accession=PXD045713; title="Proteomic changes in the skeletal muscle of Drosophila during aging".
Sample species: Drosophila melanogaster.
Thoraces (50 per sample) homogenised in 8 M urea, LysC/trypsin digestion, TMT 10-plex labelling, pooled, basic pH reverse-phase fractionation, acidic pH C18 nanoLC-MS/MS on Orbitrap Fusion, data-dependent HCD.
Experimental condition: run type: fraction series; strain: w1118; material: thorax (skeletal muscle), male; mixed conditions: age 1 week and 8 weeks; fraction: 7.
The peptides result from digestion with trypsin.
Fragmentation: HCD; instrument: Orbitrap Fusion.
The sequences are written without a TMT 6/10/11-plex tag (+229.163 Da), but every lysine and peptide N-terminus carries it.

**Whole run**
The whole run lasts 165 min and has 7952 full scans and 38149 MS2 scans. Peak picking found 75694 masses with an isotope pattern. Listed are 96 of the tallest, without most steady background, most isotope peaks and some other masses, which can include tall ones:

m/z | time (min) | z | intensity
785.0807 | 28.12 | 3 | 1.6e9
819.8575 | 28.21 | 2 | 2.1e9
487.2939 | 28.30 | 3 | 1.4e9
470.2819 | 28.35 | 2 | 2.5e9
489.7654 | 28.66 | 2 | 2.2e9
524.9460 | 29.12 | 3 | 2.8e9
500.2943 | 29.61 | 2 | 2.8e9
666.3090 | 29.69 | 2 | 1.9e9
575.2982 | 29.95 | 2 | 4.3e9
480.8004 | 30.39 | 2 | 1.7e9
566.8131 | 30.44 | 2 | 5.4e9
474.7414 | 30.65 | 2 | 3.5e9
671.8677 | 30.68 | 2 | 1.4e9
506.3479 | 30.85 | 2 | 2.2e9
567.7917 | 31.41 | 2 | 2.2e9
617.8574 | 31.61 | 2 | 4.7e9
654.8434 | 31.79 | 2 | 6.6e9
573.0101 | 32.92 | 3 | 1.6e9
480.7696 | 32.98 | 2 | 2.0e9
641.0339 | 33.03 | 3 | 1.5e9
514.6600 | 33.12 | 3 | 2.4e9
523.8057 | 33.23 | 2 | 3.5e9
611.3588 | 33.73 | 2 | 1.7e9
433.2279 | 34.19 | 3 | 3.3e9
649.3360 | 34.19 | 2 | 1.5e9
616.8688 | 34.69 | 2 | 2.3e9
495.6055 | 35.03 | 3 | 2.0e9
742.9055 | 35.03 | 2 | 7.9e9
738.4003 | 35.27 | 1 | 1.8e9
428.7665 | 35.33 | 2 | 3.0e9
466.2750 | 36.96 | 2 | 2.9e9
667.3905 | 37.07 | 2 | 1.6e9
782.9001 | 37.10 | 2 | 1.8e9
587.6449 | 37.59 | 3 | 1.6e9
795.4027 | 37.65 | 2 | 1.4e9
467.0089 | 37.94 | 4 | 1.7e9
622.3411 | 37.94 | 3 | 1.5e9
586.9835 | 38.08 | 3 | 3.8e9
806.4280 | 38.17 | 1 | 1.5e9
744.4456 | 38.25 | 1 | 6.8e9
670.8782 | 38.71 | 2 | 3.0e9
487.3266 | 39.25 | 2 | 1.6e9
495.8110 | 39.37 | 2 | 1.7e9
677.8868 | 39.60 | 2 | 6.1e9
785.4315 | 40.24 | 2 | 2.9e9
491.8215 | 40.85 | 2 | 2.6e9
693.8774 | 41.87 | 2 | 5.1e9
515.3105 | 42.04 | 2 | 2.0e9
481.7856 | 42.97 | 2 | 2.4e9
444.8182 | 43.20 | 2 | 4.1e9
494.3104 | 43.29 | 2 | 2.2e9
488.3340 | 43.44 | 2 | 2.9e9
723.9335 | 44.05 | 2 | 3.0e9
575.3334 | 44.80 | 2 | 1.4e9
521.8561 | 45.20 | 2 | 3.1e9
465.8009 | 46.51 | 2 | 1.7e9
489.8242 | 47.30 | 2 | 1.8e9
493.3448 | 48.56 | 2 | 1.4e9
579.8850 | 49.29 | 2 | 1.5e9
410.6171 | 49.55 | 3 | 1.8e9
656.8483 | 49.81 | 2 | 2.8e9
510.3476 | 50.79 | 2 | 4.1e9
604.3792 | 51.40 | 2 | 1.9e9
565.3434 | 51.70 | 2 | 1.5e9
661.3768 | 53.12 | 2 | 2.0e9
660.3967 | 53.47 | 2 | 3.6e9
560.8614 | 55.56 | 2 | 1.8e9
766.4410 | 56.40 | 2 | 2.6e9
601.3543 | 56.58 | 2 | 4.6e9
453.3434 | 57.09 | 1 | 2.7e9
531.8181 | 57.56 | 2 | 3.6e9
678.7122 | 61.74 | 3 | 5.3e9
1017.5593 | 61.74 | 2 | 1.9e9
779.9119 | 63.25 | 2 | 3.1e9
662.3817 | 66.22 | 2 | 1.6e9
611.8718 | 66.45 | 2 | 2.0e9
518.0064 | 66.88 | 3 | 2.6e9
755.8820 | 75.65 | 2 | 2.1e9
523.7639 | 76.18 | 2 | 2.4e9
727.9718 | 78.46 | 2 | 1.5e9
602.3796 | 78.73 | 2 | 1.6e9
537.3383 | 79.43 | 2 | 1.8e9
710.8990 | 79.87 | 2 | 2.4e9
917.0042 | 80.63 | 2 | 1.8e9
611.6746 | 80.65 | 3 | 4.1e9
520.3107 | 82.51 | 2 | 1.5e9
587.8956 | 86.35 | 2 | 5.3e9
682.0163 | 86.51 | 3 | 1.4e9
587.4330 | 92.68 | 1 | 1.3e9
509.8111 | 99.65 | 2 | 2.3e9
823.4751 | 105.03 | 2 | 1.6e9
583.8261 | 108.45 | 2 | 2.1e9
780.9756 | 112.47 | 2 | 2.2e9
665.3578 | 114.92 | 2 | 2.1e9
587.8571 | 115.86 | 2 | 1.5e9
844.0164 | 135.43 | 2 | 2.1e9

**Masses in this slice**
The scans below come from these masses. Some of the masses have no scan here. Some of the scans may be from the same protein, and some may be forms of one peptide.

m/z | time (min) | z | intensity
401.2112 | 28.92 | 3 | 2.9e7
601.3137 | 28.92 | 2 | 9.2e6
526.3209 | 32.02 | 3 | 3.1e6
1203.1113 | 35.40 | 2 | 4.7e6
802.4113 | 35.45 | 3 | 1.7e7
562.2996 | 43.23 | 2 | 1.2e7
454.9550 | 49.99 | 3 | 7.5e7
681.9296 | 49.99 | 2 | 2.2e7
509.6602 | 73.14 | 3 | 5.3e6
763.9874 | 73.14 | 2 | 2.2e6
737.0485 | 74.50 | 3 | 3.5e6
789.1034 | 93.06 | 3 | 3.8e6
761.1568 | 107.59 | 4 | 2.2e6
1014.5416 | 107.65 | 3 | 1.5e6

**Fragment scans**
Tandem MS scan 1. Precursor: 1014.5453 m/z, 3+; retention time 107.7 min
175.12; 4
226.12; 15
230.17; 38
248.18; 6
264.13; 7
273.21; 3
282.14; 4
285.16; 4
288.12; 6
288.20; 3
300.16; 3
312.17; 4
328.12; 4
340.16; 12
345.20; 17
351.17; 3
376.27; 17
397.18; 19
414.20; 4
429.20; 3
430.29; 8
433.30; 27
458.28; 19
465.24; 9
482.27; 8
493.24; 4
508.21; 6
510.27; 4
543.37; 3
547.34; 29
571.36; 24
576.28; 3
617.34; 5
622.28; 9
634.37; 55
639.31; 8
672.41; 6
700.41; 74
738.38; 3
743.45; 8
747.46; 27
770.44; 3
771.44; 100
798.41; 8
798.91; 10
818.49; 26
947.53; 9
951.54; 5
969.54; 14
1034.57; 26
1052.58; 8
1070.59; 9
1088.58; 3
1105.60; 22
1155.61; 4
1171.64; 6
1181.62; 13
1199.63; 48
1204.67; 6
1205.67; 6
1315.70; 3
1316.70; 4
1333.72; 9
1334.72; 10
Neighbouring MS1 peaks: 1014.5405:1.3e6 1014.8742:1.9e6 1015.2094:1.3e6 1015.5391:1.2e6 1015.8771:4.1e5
Ions assigned: y1 +K = 376.27, y2 +G = 433.30, y3 +N = 547.34, y4 +S = 634.37, y5 +L = 747.46, y6 +A = 818.49, y7 +E = 947.53, y8 +S = 1034.57, y9 +A = 1105.60, y10 +V = 1204.67, y11 +E = 1333.72, b1 +D = 345.20, b2 +I = 458.28, b3 +L = 571.36, b4 +E = 700.41, b5 +A = 771.44, b7 +PT = 969.54, b8 +T = 1070.59, b9 +E = 1199.63, y4-NH3 = 617.34, y9-NH3 = 1088.58, y11-H2O = 1315.70, y11-NH3 = 1316.70, b7-H2O = 951.54, b8-H2O = 1052.58, b9-H2O = 1181.62, a2 = 430.29, a3 = 543.37, a4 = 672.41, a5 = 743.45, a9 = 1171.64, PQ internal = 226.12, PTT-H2O internal = 282.14, NGI internal = 285.16, ASE internal = 288.12, PTT internal = 300.16, PQN internal = 340.16, PQNG internal = 397.18, NGIE internal = 414.20, PTTE internal = 429.20, PQNGI internal = 510.27, PQNGIE internal = 639.31, whole tag = 230.17, y10+i = 1205.67, y11+i = 1334.72
Candidate: DILEAPTTEPQNGIEVASEALSNGK
Estimated confidence: very likely

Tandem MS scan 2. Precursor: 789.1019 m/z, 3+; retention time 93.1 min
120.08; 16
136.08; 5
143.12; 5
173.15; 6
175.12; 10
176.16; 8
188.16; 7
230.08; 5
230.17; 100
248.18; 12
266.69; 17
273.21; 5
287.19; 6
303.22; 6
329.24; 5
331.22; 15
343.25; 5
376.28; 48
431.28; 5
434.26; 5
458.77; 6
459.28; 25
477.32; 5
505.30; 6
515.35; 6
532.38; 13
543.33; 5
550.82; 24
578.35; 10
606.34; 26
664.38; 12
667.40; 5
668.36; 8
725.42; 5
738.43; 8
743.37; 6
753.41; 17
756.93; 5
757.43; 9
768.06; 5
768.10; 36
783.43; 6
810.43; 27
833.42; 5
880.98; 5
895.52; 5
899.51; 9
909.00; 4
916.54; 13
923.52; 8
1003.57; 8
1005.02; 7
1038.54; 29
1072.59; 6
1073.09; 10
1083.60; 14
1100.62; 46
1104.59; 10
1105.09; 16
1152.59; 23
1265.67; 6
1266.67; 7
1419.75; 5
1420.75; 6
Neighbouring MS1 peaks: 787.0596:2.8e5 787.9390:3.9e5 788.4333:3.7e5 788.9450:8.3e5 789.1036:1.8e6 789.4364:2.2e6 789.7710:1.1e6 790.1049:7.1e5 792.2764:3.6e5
Ions assigned: y1 +K = 376.28, y2 +R = 532.38, y2^2 = 266.69, y6 = 916.54, y6^2 = 458.77, y7 +S = 1003.57, y8 +P = 1100.62, y8^2 = 550.82, y10^2 +NL = 664.38, b1 +T = 331.22, b2 +Q = 459.28, b3 +F = 606.34, b4 +F = 753.41, b5 +G = 810.43, b6 +L = 923.52, b7 +D = 1038.54, b8 +N = 1152.59, b9 +L = 1265.67, y2-NH3 = 515.35, y6-NH3 = 899.51, y8-NH3 = 1083.60, a1 = 303.22, a2 = 431.28, a3 = 578.35, a4 = 725.42, a6 = 895.52, prec-NH3^3 = 783.43, DN internal = 230.08, F immonium = 120.08, whole tag = 230.17, b9+i = 1266.67
Candidate: TQFFGLDNLPSPTADRK
Estimated confidence: near certain

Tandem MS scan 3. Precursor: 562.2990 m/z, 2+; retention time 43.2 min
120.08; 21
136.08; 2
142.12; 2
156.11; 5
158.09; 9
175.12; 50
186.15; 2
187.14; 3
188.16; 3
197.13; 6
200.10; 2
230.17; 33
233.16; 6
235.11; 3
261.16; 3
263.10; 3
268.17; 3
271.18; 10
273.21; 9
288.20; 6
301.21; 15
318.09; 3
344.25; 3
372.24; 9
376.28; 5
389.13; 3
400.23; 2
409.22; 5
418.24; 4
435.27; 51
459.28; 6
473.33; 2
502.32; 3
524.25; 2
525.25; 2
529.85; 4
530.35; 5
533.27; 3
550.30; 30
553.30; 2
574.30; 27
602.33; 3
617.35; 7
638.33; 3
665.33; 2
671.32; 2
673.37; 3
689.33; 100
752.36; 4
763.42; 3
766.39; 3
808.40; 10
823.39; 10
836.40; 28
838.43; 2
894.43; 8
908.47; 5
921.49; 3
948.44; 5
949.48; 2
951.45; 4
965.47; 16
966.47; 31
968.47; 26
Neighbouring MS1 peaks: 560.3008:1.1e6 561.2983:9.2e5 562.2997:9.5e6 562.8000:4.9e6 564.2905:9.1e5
Ions assigned: y1 +R = 175.12, y2 +L = 288.20, y3 +F = 435.27, y4 +D = 550.30, y5 +D = 665.33, y6 +S = 752.36, y7 +A = 823.39, b1 +A = 301.21, b2 +A = 372.24, b3 +S = 459.28, b4 +D = 574.30, b5 +D = 689.33, b6 +F = 836.40, b7 +L = 949.48, y1-NH3 = 158.09, y2-NH3 = 271.18, y3-NH3 = 418.24, y4-NH3 = 533.27, b5-H2O = 671.32, a1 = 273.21, a2 = 344.25, a6 = 808.40, a7 = 921.49, prec-H2O^2 = 553.30, FL-CO internal = 233.16, DF-CO internal = 235.11, FL internal = 261.16, DF internal = 263.10, SDD internal = 318.09, ASDD internal = 389.13, F immonium = 120.08, whole tag = 230.17
Candidate: AASDDFLR
Estimated confidence: near certain

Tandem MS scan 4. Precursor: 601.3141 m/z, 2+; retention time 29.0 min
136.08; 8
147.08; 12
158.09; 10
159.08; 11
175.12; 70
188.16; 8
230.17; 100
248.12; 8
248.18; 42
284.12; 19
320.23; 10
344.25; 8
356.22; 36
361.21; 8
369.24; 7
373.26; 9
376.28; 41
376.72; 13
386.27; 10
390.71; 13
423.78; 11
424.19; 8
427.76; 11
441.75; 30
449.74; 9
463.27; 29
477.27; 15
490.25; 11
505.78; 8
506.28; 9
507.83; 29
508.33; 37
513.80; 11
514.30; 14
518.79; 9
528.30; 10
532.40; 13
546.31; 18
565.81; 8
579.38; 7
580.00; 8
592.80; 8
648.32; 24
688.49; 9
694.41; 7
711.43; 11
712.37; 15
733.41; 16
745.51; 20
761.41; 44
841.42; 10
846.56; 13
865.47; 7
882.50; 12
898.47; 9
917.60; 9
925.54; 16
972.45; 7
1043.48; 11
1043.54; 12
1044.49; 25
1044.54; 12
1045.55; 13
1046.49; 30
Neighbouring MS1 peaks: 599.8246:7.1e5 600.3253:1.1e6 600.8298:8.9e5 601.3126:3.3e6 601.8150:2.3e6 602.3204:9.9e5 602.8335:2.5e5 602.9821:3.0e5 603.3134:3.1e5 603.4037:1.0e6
Ions assigned: y1 +R = 175.12, y6 = 712.37, y7 +E = 841.42, b1 +M = 361.21, b2 +E = 490.25, b4 +TG = 648.32, b5 +L = 761.41, b6 +H = 898.47, b6^2 = 449.74, y1-NH3 = 158.09, y3-NH3 = 424.19, a5 = 733.41, prec-NH3^2 = 592.80, whole tag = 230.17
Candidate: METGLHER
Estimated confidence: near certain

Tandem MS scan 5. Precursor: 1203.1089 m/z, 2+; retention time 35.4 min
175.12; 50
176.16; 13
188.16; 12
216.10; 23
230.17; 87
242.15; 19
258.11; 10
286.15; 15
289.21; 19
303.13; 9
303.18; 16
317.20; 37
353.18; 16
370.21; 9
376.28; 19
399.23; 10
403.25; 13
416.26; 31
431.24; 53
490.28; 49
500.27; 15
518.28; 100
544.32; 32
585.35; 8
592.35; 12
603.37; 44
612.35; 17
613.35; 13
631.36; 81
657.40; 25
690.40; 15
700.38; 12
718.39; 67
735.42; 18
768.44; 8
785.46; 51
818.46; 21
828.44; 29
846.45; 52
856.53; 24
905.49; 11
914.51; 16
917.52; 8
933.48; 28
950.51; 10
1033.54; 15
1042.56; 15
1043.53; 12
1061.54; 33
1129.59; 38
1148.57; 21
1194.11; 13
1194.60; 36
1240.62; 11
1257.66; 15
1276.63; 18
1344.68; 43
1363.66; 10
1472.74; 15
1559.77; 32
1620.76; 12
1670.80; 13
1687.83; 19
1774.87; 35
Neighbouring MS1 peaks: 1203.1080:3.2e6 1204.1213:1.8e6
Ions assigned: y1 +R = 175.12, y2 +Q = 303.18, y3 +L = 416.26, y4 +Q = 544.32, y5 +L = 657.40, y6 +Q = 785.46, y7 +E = 914.51, y8 +Q = 1042.56, y9 +S = 1129.59, y10 +Q = 1257.66, y11 +S = 1344.68, y12 +Q = 1472.74, y13 +S = 1559.77, y14 +Q = 1687.83, y15 +S = 1774.87, b1 +S = 317.20, b2 +N = 431.24, b3 +S = 518.28, b4 +L = 631.36, b5 +S = 718.39, b6 +Q = 846.45, b7 +S = 933.48, b8 +Q = 1061.54, b9 +S = 1148.57, b10 +Q = 1276.63, b11 +S = 1363.66, b13 +QE = 1620.76, y2-NH3 = 286.15, y3-NH3 = 399.23, y6-NH3 = 768.44, y10-NH3 = 1240.62, y14-NH3 = 1670.80, b3-H2O = 500.27, b4-H2O = 613.35, b5-H2O = 700.38, b6-H2O = 828.44, b8-H2O = 1043.53, a1 = 289.21, a2 = 403.25, a3 = 490.28, a4 = 603.37, a5 = 690.40, a6 = 818.46, a7 = 905.49, a8 = 1033.54, prec-H2O^2 = 1194.11, prec-NH3^2 = 1194.60, SQ internal = 216.10, QL internal = 242.15, QE internal = 258.11, SQS internal = 303.13, QLQ internal = 370.21, whole tag = 230.17
Candidate: SNSLSQSQSQSQEQLQLQR
Estimated confidence: near certain

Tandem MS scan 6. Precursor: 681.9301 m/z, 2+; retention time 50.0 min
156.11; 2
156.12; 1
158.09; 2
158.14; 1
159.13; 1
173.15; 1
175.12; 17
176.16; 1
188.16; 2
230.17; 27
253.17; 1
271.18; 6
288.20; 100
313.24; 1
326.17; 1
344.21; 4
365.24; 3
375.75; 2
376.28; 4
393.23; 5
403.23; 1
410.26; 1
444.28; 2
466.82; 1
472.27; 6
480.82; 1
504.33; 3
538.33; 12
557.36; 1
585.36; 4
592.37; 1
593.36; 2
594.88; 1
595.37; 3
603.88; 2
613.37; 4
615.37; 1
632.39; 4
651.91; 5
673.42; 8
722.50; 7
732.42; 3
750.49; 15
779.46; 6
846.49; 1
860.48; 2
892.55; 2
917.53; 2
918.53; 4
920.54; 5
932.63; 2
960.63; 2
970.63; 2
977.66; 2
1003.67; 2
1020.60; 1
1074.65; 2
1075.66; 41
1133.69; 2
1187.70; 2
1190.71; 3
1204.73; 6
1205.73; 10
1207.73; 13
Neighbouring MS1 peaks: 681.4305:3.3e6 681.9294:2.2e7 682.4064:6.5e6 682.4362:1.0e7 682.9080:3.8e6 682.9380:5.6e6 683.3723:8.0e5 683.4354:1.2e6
Ions assigned: y1 +R = 175.12, y2 +L = 288.20, y3 +D = 403.23, y5 +PL = 613.37, y6 +K = 970.63, b1 +Y = 393.23, b2 +K = 750.49, b4 +PL = 960.63, b4^2 = 480.82, b5 +D = 1075.66, b5^2 = 538.33, b6^2 +L = 594.88, y1-NH3 = 158.09, y2-NH3 = 271.18, a1 = 365.24, a2 = 722.50, a4 = 932.63, prec-NH3^2 = 673.42, PLD internal = 326.17, whole tag = 230.17
Candidate: YKPLDLR
Estimated confidence: very likely
Apparently also in the isolation window: NQLFQQK [z=2] - y1 = 376.28, b2 = 472.27, y2 = 504.33, b3 = 585.36, y3 = 632.39, b4 = 732.42, y4 = 779.46, b5 = 860.48, y5 = 892.55, y6 = 1020.60

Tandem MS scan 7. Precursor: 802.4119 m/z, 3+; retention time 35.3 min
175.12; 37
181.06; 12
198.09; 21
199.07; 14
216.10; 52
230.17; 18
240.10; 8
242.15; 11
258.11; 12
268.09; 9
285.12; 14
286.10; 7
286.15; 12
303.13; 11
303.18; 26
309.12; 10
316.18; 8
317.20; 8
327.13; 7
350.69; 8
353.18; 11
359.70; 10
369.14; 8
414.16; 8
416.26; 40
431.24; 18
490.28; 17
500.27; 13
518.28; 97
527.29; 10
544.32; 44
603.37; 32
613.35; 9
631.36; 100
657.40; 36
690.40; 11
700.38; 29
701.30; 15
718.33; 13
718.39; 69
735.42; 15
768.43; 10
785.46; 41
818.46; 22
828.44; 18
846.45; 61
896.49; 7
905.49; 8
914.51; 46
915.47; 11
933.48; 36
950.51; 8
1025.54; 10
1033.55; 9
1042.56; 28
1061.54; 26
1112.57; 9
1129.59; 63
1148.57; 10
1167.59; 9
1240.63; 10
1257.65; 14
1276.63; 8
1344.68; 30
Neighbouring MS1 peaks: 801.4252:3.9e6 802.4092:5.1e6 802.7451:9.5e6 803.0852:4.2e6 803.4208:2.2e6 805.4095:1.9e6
Same neutral mass as scan 5, at another charge and at about the same time. The peaks in common include that scan's y4, y5, y6, y7, y8, y9, y10 and y11.
Ions assigned: y1 +R = 175.12, y2 +Q = 303.18, y3 +L = 416.26, y4 +Q = 544.32, y5 +L = 657.40, y6 +Q = 785.46, y7 +E = 914.51, y8 +Q = 1042.56, y9 +S = 1129.59, y10 +Q = 1257.65, y11 +S = 1344.68, b1 +S = 317.20, b2 +N = 431.24, b3 +S = 518.28, b4 +L = 631.36, b5 +S = 718.39, b6 +Q = 846.45, b7 +S = 933.48, b8 +Q = 1061.54, b9 +S = 1148.57, b10 +Q = 1276.63, y2-NH3 = 286.15, y4-NH3 = 527.29, y6-NH3 = 768.43, y7-H2O = 896.49, y8-NH3 = 1025.54, y9-NH3 = 1112.57, y10-NH3 = 1240.63, b3-H2O = 500.27, b4-H2O = 613.35, b5-H2O = 700.38, b6-H2O = 828.44, b7-H2O = 915.47, a3 = 490.28, a4 = 603.37, a5 = 690.40, a6 = 818.46, a7 = 905.49, a8 = 1033.55, SQ-H2O internal = 198.09, SQ internal = 216.10, QE-H2O internal = 240.10, QL internal = 242.15, QE internal = 258.11, SQS-H2O internal = 285.12, SQS internal = 303.13, whole tag = 230.17
Candidate: SNSLSQSQSQSQEQLQLQR
Estimated confidence: near certain

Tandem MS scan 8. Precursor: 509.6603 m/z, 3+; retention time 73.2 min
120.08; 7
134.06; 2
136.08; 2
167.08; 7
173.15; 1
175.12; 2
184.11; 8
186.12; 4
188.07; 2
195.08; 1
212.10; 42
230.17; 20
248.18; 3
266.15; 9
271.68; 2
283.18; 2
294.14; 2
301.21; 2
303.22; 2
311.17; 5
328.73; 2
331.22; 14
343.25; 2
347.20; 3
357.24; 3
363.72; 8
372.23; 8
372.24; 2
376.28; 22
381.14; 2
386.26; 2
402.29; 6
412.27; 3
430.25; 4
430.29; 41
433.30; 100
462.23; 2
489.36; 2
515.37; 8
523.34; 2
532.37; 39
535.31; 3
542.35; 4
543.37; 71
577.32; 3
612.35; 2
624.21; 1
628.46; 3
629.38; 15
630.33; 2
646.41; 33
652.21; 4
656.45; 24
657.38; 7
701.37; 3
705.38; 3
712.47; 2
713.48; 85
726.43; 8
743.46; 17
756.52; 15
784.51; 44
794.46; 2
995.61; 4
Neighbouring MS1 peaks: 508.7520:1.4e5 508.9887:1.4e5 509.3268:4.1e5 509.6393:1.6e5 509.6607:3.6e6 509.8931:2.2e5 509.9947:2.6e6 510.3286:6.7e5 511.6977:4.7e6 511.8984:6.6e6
Ions assigned: y1 +K = 376.28, y2 +G = 433.30, y3 +V = 532.37, y4 +N = 646.41, y5 +P = 743.46, y5^2 = 372.23, b1 +T = 331.22, b2 +V = 430.29, b3 +I = 543.37, b4 +I = 656.45, b5 +G = 713.48, b6 +A = 784.51, b8 +PN = 995.61, y4-NH3 = 629.38, y5-NH3 = 726.43, y5-NH3^2 = 363.72, b2-H2O = 412.27, a1 = 303.22, a2 = 402.29, a3 = 515.37, a4 = 628.46, a6 = 756.52, PN-CO internal = 184.11, PN internal = 212.10, PNV internal = 311.17, whole tag = 230.17
Candidate: TVIIGAPNVGK
Estimated confidence: near certain

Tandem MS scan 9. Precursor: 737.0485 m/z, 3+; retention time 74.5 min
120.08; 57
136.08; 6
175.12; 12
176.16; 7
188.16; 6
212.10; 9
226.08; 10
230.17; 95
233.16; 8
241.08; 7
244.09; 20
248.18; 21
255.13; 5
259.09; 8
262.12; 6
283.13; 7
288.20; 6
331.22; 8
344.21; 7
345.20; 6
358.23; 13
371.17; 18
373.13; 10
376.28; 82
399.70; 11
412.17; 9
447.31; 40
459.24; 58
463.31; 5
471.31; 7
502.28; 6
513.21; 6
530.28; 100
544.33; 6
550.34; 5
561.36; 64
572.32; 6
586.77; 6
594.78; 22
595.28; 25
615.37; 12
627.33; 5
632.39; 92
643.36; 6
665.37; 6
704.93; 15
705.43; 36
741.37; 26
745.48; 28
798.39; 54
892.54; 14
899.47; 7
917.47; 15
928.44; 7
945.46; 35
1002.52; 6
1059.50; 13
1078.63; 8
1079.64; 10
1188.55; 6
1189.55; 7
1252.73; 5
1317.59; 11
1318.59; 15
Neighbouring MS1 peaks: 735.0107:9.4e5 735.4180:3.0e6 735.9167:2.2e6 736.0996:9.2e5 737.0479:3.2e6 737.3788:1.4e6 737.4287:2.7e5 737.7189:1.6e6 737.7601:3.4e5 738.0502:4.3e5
Ions assigned: y1 +K = 376.28, y2 +A = 447.31, y3 +N = 561.36, y4 +A = 632.39, y5 +I = 745.48, y6 +F = 892.54, b1 +N = 344.21, b2 +D = 459.24, b3 +A = 530.28, b4 +P = 627.33, b5 +N = 741.37, b6 +G = 798.39, b7 +F = 945.46, b8 +N = 1059.50, b9 +E = 1188.55, b10 +E = 1317.59, y3-NH3 = 544.33, y4-NH3 = 615.37, b7-NH3 = 928.44, a3 = 502.28, a7 = 917.47, PN internal = 212.10, NE-H2O internal = 226.08, EE-H2O internal = 241.08, NE internal = 244.09, EE internal = 259.09, FN internal = 262.12, NEE internal = 373.13, F immonium = 120.08, whole tag = 230.17, b9+i = 1189.55, b10+i = 1318.59
Candidate: NDAPNGFNEEFIANAK
Estimated confidence: near certain

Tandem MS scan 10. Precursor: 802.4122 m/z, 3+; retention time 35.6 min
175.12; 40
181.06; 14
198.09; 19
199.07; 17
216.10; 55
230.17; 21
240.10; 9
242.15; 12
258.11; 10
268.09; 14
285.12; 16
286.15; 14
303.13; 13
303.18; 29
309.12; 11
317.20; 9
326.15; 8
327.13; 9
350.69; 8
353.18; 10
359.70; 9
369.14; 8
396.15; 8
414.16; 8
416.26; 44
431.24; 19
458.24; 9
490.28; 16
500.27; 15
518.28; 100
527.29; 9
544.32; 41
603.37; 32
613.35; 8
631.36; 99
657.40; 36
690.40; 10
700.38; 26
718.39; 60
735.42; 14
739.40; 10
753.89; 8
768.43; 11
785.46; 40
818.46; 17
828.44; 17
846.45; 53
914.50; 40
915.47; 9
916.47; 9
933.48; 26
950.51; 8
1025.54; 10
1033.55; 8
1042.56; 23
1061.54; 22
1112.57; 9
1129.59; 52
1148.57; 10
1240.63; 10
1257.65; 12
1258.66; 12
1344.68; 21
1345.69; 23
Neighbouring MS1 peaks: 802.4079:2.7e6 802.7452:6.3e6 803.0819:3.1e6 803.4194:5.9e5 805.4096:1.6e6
Same precursor as scan 7 and at about the same time. The peaks in common include that scan's y4, y5, y6, y7, y8, y9, y10 and y11.
Ions assigned: y1 +R = 175.12, y2 +Q = 303.18, y3 +L = 416.26, y4 +Q = 544.32, y5 +L = 657.40, y6 +Q = 785.46, y7 +E = 914.50, y8 +Q = 1042.56, y9 +S = 1129.59, y10 +Q = 1257.65, y11 +S = 1344.68, b1 +S = 317.20, b2 +N = 431.24, b3 +S = 518.28, b4 +L = 631.36, b5 +S = 718.39, b6 +Q = 846.45, b7 +S = 933.48, b8 +Q = 1061.54, b9 +S = 1148.57, y2-NH3 = 286.15, y4-NH3 = 527.29, y6-NH3 = 768.43, y8-NH3 = 1025.54, y9-NH3 = 1112.57, y10-NH3 = 1240.63, b3-H2O = 500.27, b4-H2O = 613.35, b5-H2O = 700.38, b6-H2O = 828.44, b7-H2O = 915.47, a3 = 490.28, a4 = 603.37, a5 = 690.40, a6 = 818.46, a8 = 1033.55, SQ-H2O internal = 198.09, SQ internal = 216.10, QE-H2O internal = 240.10, QL internal = 242.15, QE internal = 258.11, SQS-H2O internal = 285.12, SQS internal = 303.13, whole tag = 230.17, b7-H2O+i = 916.47, y10+i = 1258.66, y11+i = 1345.69
Candidate: SNSLSQSQSQSQEQLQLQR
Estimated confidence: near certain

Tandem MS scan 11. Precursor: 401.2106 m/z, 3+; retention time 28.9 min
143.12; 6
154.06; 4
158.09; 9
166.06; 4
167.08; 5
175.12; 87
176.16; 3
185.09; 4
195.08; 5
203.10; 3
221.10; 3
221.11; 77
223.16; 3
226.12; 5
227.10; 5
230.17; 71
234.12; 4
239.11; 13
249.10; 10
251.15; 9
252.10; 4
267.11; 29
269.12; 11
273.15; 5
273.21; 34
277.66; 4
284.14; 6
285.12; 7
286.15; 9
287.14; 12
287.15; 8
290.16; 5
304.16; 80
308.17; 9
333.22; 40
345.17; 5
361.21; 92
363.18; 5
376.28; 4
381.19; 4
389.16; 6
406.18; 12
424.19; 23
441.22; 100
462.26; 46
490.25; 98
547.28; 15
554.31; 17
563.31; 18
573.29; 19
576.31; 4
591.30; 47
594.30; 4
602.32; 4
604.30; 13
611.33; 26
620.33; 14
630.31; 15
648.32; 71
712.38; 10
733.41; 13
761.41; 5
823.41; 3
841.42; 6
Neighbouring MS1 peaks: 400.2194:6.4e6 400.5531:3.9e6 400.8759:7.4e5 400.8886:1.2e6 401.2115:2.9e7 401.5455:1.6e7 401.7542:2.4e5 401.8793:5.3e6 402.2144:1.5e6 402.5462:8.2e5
Same neutral mass as scan 4, at another charge and at about the same time. The peaks in common include scan 4's b1, b2, b4, b5, y1, y6 and y7.
Ions assigned: y1 +R = 175.12, y2 +E = 304.16, y3 +H = 441.22, y3^2 = 221.11, y4 +L = 554.31, y4^2 = 277.66, y5 +G = 611.33, y6 +T = 712.38, y7 +E = 841.42, b1 +M = 361.21, b2 +E = 490.25, b3 +T = 591.30, b4 +G = 648.32, b5 +L = 761.41, y1-NH3 = 158.09, y2-H2O = 286.15, y2-NH3 = 287.14, y3-NH3 = 424.19, y5-NH3 = 594.30, y7-H2O = 823.41, b3-H2O = 573.29, b4-H2O = 630.31, a1 = 333.22, a2 = 462.26, a3 = 563.31, a4 = 620.33, a5 = 733.41, LH-CO internal = 223.16, HE-CO internal = 239.11, HE-H2O internal = 249.10, LH internal = 251.15, HE internal = 267.11, GLH internal = 308.17, whole tag = 230.17
Candidate: METGLHER
Estimated confidence: near certain

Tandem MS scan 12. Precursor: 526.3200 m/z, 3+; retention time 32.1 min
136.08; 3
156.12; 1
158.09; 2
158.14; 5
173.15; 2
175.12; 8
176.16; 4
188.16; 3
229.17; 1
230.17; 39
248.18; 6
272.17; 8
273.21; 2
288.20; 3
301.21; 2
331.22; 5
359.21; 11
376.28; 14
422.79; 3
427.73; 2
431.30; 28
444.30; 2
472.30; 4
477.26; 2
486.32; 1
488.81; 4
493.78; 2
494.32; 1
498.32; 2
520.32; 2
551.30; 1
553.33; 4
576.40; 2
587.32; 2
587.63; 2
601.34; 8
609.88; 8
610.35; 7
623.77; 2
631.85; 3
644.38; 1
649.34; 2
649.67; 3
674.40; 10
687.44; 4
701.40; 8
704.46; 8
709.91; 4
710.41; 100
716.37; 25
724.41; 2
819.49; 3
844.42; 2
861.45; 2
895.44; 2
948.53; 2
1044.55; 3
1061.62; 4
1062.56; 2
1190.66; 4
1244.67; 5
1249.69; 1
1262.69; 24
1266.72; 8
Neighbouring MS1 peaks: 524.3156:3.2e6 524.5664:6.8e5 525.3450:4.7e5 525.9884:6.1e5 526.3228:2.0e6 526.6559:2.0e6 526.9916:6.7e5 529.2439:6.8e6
Ions assigned: y1 +K = 376.28, y3^2 +QK = 431.30, y4^2 +D = 488.81, y5^2 +E = 553.33, y6^2 +L = 609.88, b1 +E = 359.21, b2 +L = 472.30, b3 +E = 601.34, b4 +D = 716.37, b5 +Q = 844.42, y3-NH3^2 = 422.79, a1 = 331.22, a2 = 444.30, prec-H2O^3 = 520.32, whole tag = 230.17
Candidate: ELEDQKK
Estimated confidence: near certain

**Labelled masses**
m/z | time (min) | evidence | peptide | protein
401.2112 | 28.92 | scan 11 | METGLHER | Myo61F
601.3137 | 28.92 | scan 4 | METGLHER | Myo61F
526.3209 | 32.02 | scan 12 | ELEDQKK | Acp36DE
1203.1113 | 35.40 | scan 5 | SNSLSQSQSQSQEQLQLQR | Acp36DE
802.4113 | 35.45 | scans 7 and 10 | SNSLSQSQSQSQEQLQLQR | Acp36DE
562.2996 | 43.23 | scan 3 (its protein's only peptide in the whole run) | AASDDFLR | mtm (rests on one peptide)
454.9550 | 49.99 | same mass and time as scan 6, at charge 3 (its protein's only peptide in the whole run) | YKPLDLR | RpL35-RA (rests on one peptide)
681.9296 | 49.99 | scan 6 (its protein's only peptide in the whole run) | YKPLDLR | RpL35-RA (rests on one peptide)
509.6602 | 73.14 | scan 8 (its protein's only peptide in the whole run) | TVIIGAPNVGK | RE57978p (Q9VC87) (rests on one peptide)
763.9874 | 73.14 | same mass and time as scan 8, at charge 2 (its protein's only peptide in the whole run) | TVIIGAPNVGK | RE57978p (Q9VC87) (rests on one peptide)
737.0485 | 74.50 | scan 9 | NDAPNGFNEEFIANAK | Myo61F
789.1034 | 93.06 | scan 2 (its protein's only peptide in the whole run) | TQFFGLDNLPSPTADRK | RhoGAP92B (rests on one peptide)
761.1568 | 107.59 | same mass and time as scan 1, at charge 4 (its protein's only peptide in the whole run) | DILEAPTTEPQNGIEVASEALSNGK | ced-6 (rests on one peptide)
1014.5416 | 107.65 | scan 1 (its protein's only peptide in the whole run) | DILEAPTTEPQNGIEVASEALSNGK | ced-6 (rests on one peptide)

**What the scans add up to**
- Scans 4, 9 and 11: 2 peptides of Unconventional myosin IC (Myo61F, Q23979). These scans cover residues 10-17 and 770-785 of its 1035 residues.
- Scans 5, 7, 10 and 12: 2 peptides of Accessory gland protein Acp36DE (Acp36DE, Q9V3R1). These scans cover residues 529-547 and 611-617 of its 912 residues.